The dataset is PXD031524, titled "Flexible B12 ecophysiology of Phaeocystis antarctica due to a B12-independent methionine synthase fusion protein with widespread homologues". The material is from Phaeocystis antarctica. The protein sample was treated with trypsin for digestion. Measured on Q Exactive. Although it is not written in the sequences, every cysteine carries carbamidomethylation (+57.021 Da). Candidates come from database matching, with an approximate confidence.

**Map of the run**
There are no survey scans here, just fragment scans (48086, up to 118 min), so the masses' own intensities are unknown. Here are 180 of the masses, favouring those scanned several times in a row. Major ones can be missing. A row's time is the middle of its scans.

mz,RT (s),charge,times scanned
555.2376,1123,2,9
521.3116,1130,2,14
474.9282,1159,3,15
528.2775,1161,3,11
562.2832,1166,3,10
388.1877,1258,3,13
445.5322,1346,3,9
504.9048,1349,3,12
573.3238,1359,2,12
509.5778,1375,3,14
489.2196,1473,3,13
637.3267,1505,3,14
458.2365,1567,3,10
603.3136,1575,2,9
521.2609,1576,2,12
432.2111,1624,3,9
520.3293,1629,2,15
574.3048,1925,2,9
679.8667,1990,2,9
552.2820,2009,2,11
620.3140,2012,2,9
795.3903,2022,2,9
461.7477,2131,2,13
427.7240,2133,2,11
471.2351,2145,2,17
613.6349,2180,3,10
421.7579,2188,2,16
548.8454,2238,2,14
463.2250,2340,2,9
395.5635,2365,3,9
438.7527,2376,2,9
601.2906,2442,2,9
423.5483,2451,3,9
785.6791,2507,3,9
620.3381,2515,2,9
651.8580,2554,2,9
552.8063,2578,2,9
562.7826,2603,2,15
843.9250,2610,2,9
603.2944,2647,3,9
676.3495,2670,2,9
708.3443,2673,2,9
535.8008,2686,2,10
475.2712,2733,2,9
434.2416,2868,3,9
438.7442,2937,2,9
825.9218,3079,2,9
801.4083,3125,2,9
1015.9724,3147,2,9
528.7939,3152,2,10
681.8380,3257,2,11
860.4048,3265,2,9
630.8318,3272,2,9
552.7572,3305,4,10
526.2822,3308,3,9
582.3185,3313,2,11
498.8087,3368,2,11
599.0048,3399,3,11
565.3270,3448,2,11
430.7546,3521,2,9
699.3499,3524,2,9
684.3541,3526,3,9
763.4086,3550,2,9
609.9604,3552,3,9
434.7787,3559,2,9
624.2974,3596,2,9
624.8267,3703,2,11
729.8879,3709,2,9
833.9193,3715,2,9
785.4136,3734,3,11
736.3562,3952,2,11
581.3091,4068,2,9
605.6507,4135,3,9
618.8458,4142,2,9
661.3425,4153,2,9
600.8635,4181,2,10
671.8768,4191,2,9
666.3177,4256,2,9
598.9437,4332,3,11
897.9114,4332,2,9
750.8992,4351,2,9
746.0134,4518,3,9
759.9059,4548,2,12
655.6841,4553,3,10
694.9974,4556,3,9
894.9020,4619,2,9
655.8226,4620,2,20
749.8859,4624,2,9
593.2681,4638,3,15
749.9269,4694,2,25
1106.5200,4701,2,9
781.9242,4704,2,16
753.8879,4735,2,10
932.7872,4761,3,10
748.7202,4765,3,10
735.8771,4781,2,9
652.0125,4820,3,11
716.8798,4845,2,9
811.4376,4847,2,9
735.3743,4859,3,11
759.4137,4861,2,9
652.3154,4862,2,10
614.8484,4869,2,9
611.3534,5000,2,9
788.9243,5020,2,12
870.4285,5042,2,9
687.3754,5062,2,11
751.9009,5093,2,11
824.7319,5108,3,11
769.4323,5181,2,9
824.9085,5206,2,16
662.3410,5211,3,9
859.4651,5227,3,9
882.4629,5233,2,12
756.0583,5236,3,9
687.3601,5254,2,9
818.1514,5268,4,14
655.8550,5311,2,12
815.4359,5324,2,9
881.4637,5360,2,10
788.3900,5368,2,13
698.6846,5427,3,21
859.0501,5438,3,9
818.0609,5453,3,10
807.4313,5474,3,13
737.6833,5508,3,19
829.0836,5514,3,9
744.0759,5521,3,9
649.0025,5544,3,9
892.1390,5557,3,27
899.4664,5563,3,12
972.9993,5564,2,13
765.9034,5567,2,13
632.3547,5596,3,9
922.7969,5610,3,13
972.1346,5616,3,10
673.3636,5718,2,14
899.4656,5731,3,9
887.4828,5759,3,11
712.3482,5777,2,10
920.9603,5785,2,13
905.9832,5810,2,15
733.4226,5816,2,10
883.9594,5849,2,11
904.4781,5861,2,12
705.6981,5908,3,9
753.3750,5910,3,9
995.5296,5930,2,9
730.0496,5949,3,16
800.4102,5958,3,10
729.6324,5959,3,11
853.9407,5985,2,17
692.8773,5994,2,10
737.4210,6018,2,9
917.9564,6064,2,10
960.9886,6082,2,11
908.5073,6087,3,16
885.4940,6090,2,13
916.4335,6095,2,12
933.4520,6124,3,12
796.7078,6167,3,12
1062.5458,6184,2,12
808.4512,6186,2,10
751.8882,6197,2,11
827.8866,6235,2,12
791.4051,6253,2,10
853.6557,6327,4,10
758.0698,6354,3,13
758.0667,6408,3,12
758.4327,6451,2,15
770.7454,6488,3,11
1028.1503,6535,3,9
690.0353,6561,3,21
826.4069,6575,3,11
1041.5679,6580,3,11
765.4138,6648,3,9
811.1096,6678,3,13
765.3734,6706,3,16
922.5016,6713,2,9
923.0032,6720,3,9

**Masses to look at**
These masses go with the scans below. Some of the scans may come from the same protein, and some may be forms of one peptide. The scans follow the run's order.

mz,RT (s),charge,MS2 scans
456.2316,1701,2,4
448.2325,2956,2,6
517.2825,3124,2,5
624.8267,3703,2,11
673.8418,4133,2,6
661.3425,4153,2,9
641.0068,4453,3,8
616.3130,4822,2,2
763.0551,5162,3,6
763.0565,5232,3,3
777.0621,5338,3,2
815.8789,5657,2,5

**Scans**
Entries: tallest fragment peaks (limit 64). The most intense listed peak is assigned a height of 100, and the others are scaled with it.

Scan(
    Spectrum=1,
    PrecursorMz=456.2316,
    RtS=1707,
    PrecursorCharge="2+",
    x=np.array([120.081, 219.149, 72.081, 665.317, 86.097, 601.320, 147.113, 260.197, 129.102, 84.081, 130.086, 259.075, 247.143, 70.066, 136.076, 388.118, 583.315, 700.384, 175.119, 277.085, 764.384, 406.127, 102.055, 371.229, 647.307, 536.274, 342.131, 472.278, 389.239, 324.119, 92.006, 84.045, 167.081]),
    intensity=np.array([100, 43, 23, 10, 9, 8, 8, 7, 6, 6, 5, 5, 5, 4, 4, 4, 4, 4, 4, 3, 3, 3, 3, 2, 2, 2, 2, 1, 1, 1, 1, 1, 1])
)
Peak labels:
72.08: imm. V
84.05: imm. E-H2O
84.08: imm. K-NH3
86.10: imm. L/I
102.06: imm. E
120.08: imm. F
129.10: y1-H2O
130.09: y1-NH3
147.11: y1
219.15: a2
247.14: b2
259.08: internal-EM(ox)-H2O
260.20: y2
277.09: internal-EM(ox)
371.23: y3-H2O
388.12: internal-EM(ox)E-H2O
389.24: y3
406.13: internal-EM(ox)E
472.28: y4-CH4SO
536.27: y4
601.32: y5-CH4SO
647.31: y5-H2O
665.32: y5
700.38: y6-CH4SO
764.38: y6
Shortlist:
- FVEM(ox)EIK, 99%

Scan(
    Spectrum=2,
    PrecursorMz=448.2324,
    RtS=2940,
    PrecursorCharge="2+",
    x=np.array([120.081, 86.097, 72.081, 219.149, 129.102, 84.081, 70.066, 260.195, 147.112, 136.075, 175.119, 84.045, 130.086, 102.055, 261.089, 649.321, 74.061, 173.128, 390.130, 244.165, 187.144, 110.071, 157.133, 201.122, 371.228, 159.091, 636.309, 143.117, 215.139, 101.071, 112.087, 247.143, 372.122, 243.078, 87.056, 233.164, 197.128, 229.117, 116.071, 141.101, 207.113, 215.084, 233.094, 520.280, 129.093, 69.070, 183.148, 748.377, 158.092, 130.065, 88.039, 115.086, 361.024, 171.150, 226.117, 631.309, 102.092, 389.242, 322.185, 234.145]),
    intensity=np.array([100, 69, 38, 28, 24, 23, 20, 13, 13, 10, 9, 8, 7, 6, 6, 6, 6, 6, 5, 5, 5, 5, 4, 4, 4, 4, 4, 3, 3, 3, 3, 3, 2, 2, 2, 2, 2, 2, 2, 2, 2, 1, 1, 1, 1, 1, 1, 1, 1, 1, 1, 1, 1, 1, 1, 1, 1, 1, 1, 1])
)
Relative to scan 1, this peptide measures about 16.00 Da lighter. Shared peaks include scan 1's b2, y1, y2 and y3. Shifted by that mass: that scan's y4 to 520.28, y5 to 649.32, y6 to 748.38.
Peak labels:
72.08: imm. V
84.05: imm. E-H2O
84.08: imm. K-NH3
86.10: imm. L/I
102.06: imm. E
120.08: imm. F
129.10: y1-H2O
130.09: y1-NH3
147.11: y1
201.12: internal-VE-CO
219.15: a2
229.12: internal-VE
233.09: internal-EM-CO
243.08: internal-EM-H2O
247.14: b2
260.20: y2
261.09: internal-EM
371.23: y3-H2O
372.12: internal-EME-H2O
389.24: y3
390.13: internal-EME
520.28: y4
631.31: y5-H2O
649.32: y5
748.38: y6
Shortlist:
- FVEMEIK, 99%

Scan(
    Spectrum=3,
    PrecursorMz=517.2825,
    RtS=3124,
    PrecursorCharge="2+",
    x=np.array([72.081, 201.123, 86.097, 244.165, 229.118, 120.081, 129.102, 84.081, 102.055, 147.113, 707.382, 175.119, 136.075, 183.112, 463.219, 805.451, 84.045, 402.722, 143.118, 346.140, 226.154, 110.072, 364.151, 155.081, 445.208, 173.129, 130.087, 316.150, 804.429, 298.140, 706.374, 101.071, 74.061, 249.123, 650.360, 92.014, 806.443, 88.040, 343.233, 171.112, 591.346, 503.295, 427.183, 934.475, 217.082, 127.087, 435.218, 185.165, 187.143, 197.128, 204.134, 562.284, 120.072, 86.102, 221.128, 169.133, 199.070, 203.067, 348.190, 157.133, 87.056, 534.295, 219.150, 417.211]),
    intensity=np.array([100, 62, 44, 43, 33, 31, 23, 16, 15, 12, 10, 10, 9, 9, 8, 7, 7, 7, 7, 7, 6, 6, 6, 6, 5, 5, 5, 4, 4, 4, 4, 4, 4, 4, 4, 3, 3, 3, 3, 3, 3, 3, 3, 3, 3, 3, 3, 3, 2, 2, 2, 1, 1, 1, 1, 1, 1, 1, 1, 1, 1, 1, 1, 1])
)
Peak labels:
72.08: imm. V
74.06: imm. T
84.05: imm. E-H2O
84.08: imm. K-NH3
88.04: imm. D
102.06: imm. E
120.08: imm. F
129.10: y1-H2O
130.09: y1-NH3
147.11: y1
169.13: internal-VP-CO
197.13: internal-VP
199.07: internal-DT-H2O
201.12: a2
217.08: internal-DT
221.13: internal-TF-CO
226.15: y2-H2O
229.12: b2
244.17: y2
249.12: internal-TF
298.14: internal-VDT-H2O
316.15: internal-VDT
343.23: y3
346.14: internal-DTF-H2O
348.19: internal-TFV
364.15: internal-DTF
463.22: internal-VDTF
591.35: y5
706.37: y6
805.45: y7
Shortlist:
- VEVDTFVPK, 99%

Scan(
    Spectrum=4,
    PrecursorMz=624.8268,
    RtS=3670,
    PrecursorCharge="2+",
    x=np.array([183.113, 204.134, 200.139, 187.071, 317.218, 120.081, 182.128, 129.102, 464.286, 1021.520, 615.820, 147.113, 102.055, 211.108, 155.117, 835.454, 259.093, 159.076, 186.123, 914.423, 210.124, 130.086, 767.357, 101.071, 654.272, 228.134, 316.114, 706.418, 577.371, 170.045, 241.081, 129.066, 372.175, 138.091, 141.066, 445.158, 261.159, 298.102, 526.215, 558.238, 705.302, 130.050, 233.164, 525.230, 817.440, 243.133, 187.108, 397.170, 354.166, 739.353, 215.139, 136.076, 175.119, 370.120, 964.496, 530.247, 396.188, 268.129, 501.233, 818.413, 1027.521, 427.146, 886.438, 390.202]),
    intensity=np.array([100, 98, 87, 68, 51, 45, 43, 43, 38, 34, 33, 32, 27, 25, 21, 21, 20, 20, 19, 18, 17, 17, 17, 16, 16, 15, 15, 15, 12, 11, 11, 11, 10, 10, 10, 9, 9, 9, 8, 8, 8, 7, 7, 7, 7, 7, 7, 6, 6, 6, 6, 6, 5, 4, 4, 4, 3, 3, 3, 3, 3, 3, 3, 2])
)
Peak labels:
101.07: a1
102.06: imm. E
120.08: imm. F
129.10: y1-H2O
130.09: y1-NH3
147.11: y1
159.08: internal-GE-CO
186.12: y2-H2O
187.07: internal-GE
187.11: y2-NH3
200.14: a2
204.13: y2
210.12: b2-H2O
211.11: b2-NH3
215.14: internal-EL-CO
228.13: b2
233.16: internal-LF-CO
241.08: internal-EE-H2O
243.13: internal-EL
259.09: internal-EE
261.16: internal-LF
268.13: b3-NH3
298.10: internal-GEE-H2O
316.11: internal-GEE
317.22: y3
354.17: internal-EEL-H2O
372.18: internal-EEL
390.20: internal-ELF
396.19: b4-H2O
397.17: b4-NH3
445.16: internal-GEEE
464.29: y4
525.23: b5-H2O
526.22: b5-NH3
577.37: y5
615.82: parent-H2O++
654.27: b6-H2O
706.42: y6
767.36: b7-H2O
817.44: y7-H2O
835.45: y7
914.42: b8-H2O
964.50: y8
1021.52: y9
Shortlist:
- QVGEEELFLGK, 99%

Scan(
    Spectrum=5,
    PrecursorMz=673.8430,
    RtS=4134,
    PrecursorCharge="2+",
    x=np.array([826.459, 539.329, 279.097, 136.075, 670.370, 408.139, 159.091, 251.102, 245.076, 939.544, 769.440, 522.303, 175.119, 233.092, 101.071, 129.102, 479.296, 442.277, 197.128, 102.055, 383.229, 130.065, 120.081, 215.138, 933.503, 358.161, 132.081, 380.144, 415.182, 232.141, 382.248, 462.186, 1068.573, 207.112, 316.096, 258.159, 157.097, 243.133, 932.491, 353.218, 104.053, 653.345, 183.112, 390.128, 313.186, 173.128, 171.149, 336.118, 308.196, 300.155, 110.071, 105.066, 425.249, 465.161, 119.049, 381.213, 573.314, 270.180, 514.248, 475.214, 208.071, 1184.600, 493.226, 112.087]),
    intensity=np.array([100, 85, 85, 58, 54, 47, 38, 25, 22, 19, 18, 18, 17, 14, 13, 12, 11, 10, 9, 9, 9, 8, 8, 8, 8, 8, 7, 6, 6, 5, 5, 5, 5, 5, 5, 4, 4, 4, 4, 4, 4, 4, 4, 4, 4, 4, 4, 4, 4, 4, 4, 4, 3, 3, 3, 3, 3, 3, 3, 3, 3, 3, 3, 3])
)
Peak labels:
102.06: imm. E
104.05: imm. M
112.09: imm. R-NH3
129.10: internal-GV-CO
136.08: imm. Y
157.10: internal-GV
175.12: y1
215.14: internal-EI-CO
232.14: y2
243.13: internal-EI
245.08: internal-DE
251.10: a2
270.18: internal-IGV
279.10: b2
300.16: internal-EIG
308.20: internal-PPL
358.16: internal-DEI
380.14: a3
390.13: b3-H2O
408.14: b3
415.18: internal-DEIG
425.25: y4-NH3
442.28: y4
522.30: y5-NH3
539.33: y5
653.35: y6-NH3
670.37: y6
769.44: y7
826.46: y8
939.54: y9
Shortlist:
- YDEIGVMPPLGR, 99%

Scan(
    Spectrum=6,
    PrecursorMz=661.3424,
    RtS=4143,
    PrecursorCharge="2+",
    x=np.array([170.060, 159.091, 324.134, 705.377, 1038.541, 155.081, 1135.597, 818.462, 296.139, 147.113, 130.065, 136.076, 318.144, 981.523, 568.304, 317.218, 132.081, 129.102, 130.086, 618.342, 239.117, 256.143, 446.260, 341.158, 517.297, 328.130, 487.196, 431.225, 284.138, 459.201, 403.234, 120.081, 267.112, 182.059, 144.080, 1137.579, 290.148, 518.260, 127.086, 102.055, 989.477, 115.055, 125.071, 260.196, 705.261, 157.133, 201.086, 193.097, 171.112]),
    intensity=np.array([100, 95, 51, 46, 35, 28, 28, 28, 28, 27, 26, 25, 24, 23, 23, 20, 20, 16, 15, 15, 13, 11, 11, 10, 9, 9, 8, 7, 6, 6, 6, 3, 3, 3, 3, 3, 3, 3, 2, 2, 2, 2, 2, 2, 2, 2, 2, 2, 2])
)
Peak labels:
102.06: imm. E
127.09: internal-PG-CO
129.10: y1-H2O
130.09: y1-NH3
136.08: imm. Y
147.11: y1
155.08: internal-PG
159.09: imm. W
171.11: internal-GI
201.09: internal-AE
256.14: a2
260.20: y2
284.14: b2
317.22: y3
318.14: internal-PGY
341.16: b3
431.23: internal-PGYL
446.26: y4
517.30: y5
518.26: internal-PGYLS
568.30: y11++
618.34: y6
705.38: y7
818.46: y8
981.52: y9
1038.54: y10
1135.60: y11
Shortlist:
- WPGYLSTAEGIK, 99%

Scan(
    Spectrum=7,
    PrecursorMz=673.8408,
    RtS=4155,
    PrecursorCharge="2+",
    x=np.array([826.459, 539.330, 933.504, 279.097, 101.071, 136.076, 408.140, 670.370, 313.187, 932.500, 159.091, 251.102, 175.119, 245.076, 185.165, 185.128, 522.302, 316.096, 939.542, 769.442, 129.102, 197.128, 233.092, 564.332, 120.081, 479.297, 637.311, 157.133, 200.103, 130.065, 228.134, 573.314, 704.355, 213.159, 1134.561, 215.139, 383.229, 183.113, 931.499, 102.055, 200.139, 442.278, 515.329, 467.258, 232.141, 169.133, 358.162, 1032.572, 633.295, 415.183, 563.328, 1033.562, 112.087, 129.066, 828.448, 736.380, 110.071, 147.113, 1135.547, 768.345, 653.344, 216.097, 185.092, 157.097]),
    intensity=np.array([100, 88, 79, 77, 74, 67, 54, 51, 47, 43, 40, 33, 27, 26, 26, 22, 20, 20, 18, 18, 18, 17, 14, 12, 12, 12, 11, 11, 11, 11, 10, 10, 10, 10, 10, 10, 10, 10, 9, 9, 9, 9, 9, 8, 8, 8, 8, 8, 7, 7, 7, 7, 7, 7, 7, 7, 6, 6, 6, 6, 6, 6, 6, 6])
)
The same precursor as scan 5 and at about the same time. Recurring here: scan 5's y1, y2, y4, y5, y6, y7, y8 and y9.
Peak labels:
102.06: imm. E
112.09: imm. R-NH3
129.10: internal-GV-CO
136.08: imm. Y
157.10: internal-GV
175.12: y1
232.14: y2
245.08: internal-DE
251.10: a2
279.10: b2
358.16: internal-DEI
408.14: b3
415.18: internal-DEIG
442.28: y4
522.30: y5-NH3
539.33: y5
653.34: y6-NH3
670.37: y6
769.44: y7
826.46: y8
939.54: y9
Shortlist:
- YDEIGVMPPLGR, 99%

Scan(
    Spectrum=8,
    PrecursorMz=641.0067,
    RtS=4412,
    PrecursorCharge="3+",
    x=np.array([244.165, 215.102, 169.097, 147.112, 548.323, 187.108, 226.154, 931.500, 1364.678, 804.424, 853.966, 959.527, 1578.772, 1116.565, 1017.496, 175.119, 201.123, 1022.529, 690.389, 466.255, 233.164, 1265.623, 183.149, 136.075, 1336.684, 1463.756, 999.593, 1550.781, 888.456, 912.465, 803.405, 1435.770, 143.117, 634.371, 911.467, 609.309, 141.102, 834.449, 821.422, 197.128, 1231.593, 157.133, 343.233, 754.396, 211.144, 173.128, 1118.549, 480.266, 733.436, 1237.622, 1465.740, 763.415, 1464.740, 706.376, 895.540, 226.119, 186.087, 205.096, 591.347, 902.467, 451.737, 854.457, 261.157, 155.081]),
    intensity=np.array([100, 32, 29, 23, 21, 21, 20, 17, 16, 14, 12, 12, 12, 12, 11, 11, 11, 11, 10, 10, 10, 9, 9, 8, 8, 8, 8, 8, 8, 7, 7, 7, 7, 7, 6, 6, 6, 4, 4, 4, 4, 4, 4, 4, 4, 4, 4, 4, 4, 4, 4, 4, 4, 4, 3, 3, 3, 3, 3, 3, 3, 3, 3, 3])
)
Compared with scan 3, this peptide measures about 887.45 Da heavier. Shared peaks include scan 3's y1, y2, y3, y5 and y6. Shifted by that mass: scan 3's b2 to 1116.57 (b10 here).
Peak labels:
136.08: imm. Y
147.11: y1
173.13: internal-VT-CO
187.11: a2
197.13: internal-VP
201.12: internal-VT
215.10: b2
226.15: y2-H2O
244.17: y2
343.23: y3
591.35: y5
706.38: y6
804.42: y14++
888.46: b8
902.47: y16-H2O++
911.47: y16++
1116.57: b10
1550.78: a14
1578.77: b14
Shortlist:
- VDVTGRPYVEVDTFVPK, 98%

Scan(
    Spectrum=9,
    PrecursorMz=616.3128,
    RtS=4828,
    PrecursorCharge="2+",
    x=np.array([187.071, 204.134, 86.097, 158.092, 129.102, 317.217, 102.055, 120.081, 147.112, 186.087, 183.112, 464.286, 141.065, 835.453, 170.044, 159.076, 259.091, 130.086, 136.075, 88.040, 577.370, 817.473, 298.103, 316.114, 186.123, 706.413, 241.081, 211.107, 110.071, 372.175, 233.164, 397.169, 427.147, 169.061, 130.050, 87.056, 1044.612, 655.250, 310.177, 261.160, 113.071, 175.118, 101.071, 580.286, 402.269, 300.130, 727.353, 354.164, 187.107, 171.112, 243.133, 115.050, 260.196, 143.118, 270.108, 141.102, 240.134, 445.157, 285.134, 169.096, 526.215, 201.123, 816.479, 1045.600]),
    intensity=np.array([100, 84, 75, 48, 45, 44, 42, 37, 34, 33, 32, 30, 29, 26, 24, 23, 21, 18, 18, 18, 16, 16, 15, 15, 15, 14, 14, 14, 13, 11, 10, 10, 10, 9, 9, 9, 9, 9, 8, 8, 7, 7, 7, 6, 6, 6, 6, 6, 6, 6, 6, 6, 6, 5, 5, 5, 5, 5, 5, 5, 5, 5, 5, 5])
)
Compared with scan 4, the neutral mass is about 17.03 Da lighter. Shared peaks include that scan's y1, y2, y3, y4, y5, y6 and y7. Moved by the same mass: that scan's b2 to 211.11.
Peak labels:
86.10: imm. L/I
101.07: imm. Q
102.06: imm. E
120.08: imm. F
129.10: y1-H2O
130.09: y1-NH3
147.11: y1
183.11: a2
186.12: y2-H2O
187.11: y2-NH3
204.13: y2
211.11: b2
240.13: a3
298.10: internal-GEE-H2O
316.11: internal-GEE
317.22: y3
354.16: internal-EEL-H2O
372.18: internal-EEL
397.17: b4
445.16: internal-GEEE
464.29: y4
526.22: b5
577.37: y5
655.25: b6
706.41: y6
835.45: y7
Shortlist:
- (pyro)-QVGEEELFLGK, 99%

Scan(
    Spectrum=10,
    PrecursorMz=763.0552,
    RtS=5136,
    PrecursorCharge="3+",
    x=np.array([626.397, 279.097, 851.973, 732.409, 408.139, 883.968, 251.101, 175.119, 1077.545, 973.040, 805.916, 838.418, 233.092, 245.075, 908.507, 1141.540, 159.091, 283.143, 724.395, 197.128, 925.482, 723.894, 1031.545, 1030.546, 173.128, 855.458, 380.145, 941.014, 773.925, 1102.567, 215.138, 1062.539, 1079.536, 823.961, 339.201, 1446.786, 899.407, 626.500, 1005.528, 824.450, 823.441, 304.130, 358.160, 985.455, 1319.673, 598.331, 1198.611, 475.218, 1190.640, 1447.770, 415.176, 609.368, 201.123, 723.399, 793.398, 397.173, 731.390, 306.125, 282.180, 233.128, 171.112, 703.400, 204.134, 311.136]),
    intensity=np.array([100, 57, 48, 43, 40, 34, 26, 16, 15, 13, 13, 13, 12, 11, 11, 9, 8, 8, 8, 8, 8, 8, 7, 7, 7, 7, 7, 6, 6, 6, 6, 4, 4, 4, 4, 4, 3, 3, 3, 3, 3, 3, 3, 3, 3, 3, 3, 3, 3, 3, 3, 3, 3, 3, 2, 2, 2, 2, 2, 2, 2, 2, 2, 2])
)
Compared with scan 5, the neutral mass is about 940.47 Da heavier. The peaks in common include that scan's b2, b3 and y1.
Peak labels:
159.09: imm. W
171.11: internal-IG
175.12: y1
245.08: internal-DE
251.10: a2
279.10: b2
304.13: internal-GVM(ox)
339.20: internal-PLQ
358.16: internal-DEI
380.15: a3
408.14: b3
609.37: y5-NH3
626.40: y5
723.40: y12-H2O++
723.89: y12-NH3++
724.40: y6-NH3
732.41: y12++
851.97: y15-CH4SO++
855.46: y14++
883.97: y15++
925.48: y7-H2O
1030.55: y18-CH4SO++
1062.54: y18++
1446.79: y12-NH3
Shortlist:
- YDEIGVM(ox)PPLGRW(ox)DPLQIR, 60%
- YDEIGVM(ox)P(ox)PLGRWDPLQIR, 5%
- YDEIGVM(ox)PP(ox)LGRWDPLQIR, 5%
- something else, 30%
Same sequence; the site is what is uncertain.

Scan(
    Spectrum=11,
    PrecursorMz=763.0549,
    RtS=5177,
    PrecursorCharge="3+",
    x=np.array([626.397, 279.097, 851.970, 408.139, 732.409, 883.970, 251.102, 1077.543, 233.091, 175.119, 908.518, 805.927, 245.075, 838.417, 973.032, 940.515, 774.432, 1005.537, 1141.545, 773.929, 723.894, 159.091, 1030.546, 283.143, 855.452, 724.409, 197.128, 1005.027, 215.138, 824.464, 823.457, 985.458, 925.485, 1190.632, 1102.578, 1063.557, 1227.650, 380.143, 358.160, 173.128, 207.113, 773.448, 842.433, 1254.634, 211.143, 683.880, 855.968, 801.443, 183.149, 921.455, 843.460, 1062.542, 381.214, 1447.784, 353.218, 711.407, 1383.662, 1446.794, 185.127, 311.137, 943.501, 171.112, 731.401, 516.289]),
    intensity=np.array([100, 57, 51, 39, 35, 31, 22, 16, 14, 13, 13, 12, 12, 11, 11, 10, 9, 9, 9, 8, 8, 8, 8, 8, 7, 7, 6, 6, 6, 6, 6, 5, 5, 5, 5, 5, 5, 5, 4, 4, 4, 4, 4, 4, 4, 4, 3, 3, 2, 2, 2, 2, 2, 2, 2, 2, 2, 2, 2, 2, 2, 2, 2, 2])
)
Compared with scan 5, this peptide measures about 940.47 Da heavier. Recurring here: scan 5's b2, b3 and y1.
Peak labels:
159.09: imm. W
171.11: internal-IG
175.12: y1
183.15: internal-PL-CO
211.14: internal-PL
245.08: internal-DE
251.10: a2
279.10: b2
358.16: internal-DEI
380.14: a3
408.14: b3
626.40: y5
683.88: y11++
723.89: y12-NH3++
732.41: y12++
773.93: y13-CH4SO++
774.43: y13-CH4SO++ M+1
805.93: y13++
823.46: y14-CH4SO++
851.97: y15-CH4SO++
855.45: y14++
883.97: y15++
908.52: y16-CH4SO++
925.49: y7-H2O
940.52: y16++
943.50: y7
973.03: y17-CH4SO++
1005.03: y17++
1005.54: y17++ M+1
1030.55: y18-CH4SO++
1062.54: y18++
1446.79: y12-NH3
Shortlist:
- YDEIGVM(ox)PPLGRW(ox)DPLQIR, 70%
- something else, 30%

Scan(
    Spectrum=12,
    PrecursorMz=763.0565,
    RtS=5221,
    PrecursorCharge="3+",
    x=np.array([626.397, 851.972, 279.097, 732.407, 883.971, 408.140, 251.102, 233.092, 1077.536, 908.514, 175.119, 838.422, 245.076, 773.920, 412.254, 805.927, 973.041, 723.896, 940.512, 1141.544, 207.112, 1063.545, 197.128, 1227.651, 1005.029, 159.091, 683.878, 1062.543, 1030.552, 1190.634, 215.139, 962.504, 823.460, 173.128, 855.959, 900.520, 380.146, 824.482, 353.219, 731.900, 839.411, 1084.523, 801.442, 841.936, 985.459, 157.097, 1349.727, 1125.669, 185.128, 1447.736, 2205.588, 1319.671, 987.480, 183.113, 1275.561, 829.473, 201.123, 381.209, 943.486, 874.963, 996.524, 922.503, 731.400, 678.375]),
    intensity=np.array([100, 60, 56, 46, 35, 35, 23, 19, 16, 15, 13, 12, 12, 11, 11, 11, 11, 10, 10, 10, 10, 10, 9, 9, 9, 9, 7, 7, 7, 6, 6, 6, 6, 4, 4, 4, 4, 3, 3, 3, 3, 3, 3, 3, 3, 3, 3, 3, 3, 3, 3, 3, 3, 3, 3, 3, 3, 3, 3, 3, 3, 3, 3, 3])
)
Relative to scan 5, the neutral mass is about 940.48 Da heavier. Shared peaks include that scan's b2, b3 and y1.
Peak labels:
157.10: internal-GV
159.09: imm. W
175.12: y1
245.08: internal-DE
251.10: a2
279.10: b2
380.15: a3
408.14: b3
626.40: y5
683.88: y11++
723.90: y12-NH3++
732.41: y12++
805.93: y13++
851.97: y15-CH4SO++
874.96: y15-H2O++
883.97: y15++
908.51: y16-CH4SO++
940.51: y16++
973.04: y17-CH4SO++
996.52: y17-NH3++
1005.03: y17++
1030.55: y18-CH4SO++
1062.54: y18++
1349.73: y11-NH3
Shortlist:
- YDEIGVM(ox)PPLGRW(ox)DPLQIR, 70%
- something else, 30%

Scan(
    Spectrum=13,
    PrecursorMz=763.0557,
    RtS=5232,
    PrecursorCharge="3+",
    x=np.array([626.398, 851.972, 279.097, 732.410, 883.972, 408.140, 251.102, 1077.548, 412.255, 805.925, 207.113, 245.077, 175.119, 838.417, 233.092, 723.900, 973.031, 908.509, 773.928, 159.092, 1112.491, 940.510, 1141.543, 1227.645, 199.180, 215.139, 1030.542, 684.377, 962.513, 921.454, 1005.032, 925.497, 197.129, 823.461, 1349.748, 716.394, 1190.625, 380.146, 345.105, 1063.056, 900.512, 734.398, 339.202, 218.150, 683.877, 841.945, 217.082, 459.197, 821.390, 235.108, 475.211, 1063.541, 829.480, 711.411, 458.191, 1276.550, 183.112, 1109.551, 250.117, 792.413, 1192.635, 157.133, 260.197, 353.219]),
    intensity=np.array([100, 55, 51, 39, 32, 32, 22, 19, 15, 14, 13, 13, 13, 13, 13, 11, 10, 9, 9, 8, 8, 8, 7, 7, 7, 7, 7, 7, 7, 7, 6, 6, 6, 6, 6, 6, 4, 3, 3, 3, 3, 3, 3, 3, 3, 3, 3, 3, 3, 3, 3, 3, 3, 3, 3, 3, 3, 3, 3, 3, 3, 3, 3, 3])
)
Peak labels:
159.09: imm. W
175.12: y1
217.08: internal-DE-CO
245.08: internal-DE
251.10: a2
279.10: b2
339.20: internal-PLQ
380.15: a3
408.14: b3
626.40: y5
683.88: y11++
723.90: y12-NH3++
732.41: y12++
773.93: y13-CH4SO++
805.93: y13++
851.97: y15-CH4SO++
883.97: y15++
908.51: y16-CH4SO++
925.50: y7-H2O
940.51: y16++
973.03: y17-CH4SO++
1005.03: y17++
Shortlist:
- YDEIGVM(ox)PPLGRW(ox)DPLQIR, 35%
- YDEIGVM(ox)PP(ox)LGRWDPLQIR, 5%
- something else, 60%
Same sequence; the site is what is uncertain.

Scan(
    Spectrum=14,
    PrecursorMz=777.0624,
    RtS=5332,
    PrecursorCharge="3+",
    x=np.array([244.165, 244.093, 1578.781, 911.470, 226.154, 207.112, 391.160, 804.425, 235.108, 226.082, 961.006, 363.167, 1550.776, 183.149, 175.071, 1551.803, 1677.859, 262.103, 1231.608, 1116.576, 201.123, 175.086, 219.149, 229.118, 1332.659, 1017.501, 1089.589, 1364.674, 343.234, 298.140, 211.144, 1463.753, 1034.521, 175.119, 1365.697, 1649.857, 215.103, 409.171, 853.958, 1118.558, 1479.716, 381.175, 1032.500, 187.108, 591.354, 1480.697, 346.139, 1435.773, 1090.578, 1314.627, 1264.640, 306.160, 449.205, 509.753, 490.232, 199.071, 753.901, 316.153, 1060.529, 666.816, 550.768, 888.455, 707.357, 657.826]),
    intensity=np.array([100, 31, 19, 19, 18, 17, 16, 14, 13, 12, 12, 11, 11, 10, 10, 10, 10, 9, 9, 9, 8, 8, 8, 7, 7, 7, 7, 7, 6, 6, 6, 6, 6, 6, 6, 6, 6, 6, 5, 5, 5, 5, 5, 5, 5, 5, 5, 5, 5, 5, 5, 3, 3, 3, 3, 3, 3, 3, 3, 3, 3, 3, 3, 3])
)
Compared with scan 8, the neutral mass is about 408.17 Da heavier. The peaks in common include scan 8's y2, y3, y5, y14++ and y16++.
Peak labels:
175.07: b2
187.11: internal-VD-CO
201.12: internal-VT
207.11: internal-SF-CO
215.10: internal-VD
226.15: y2-H2O
229.12: internal-VE
235.11: internal-SF
244.09: b3-H2O
244.17: y2
262.10: b3
343.23: y3
381.18: a4
391.16: b4-H2O
409.17: b4
449.21: internal-SFVD
490.23: b5-H2O
509.75: b10-H2O++
591.35: y5
753.90: y13++
804.43: y14++
853.96: y15++
911.47: y16++
961.01: y17++
Shortlist:
- SSSFVDVTGRPYVEVDTFVPK, 99%

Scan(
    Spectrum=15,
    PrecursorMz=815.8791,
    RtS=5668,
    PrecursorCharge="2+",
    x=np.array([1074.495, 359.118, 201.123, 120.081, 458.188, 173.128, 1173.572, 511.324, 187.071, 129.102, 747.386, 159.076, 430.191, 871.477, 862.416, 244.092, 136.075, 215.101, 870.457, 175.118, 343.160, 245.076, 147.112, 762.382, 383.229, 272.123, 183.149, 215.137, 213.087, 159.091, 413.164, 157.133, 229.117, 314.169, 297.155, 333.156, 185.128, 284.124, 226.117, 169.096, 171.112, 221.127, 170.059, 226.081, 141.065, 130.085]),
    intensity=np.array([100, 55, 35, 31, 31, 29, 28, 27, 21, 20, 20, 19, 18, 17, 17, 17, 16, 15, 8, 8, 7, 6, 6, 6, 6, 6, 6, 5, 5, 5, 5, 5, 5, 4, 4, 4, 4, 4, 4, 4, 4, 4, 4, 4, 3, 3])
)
Peak labels:
159.08: a2
159.09: imm. W
175.12: y1
187.07: b2
213.09: internal-PD
215.10: internal-DV
226.08: b3-H2O
244.09: b3
272.12: internal-GDV
314.17: internal-DVV
343.16: internal-AGDV
359.12: b4
430.19: a5
458.19: b5
747.39: y5
862.42: y6
1074.50: y8
1173.57: y9
Shortlist:
- DAGDVVPDDW(ox)LWAR, 35%
- DAGDVVPDDWLW(ox)AR, 35%
- something else, 30%
Same sequence; the site is what is uncertain.

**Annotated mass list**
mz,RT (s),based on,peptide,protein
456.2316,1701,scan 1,FVEM(ox)EIK,Uncharacterized protein (A0A7S0E5Z5)
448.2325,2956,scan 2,FVEMEIK,Uncharacterized protein (A0A7S0E5Z5)
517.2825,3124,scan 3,VEVDTFVPK,Uncharacterized protein (A0A7S0E5Z5)
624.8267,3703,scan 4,QVGEEELFLGK,Uncharacterized protein (A0A7S0E5Z5)
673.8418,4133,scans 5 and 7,YDEIGVMPPLGR,Uncharacterized protein (A0A7S0E5Z5)
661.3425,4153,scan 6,WPGYLSTAEGIK,Uncharacterized protein (A0A7S0E5Z5)
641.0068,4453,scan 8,VDVTGRPYVEVDTFVPK,Uncharacterized protein (A0A7S0E5Z5)
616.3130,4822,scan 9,(pyro)-QVGEEELFLGK,Uncharacterized protein (A0A7S0E5Z5)
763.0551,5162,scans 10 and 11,YDEIGVM(ox)PPLGRW(ox)DPLQIR (uncertain),"Uncharacterized protein (A0A7S0E5Z5), if the peptide is right"
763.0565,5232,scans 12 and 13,YDEIGVM(ox)PPLGRW(ox)DPLQIR (uncertain),"Uncharacterized protein (A0A7S0E5Z5), if the peptide is right"
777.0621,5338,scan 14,SSSFVDVTGRPYVEVDTFVPK,Uncharacterized protein (A0A7S0E5Z5)
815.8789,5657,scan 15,DAGDVVPDDW(ox)LWAR (only a guess),"Uncharacterized protein (A0A7S0E5Z5), if the peptide is right"

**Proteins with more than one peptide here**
- Scans 1, 2, 3, 4, 5, 6, 7, 8, 9 and 14: 7 peptides of Uncharacterized protein (PANT1444_LOCUS4317, A0A7S0E5Z5). These scans cover residues 70-102, 119-125, 146-157 and 228-238 of its 277 residues. Scans 10, 11, 12, 13 and 15 may belong here too.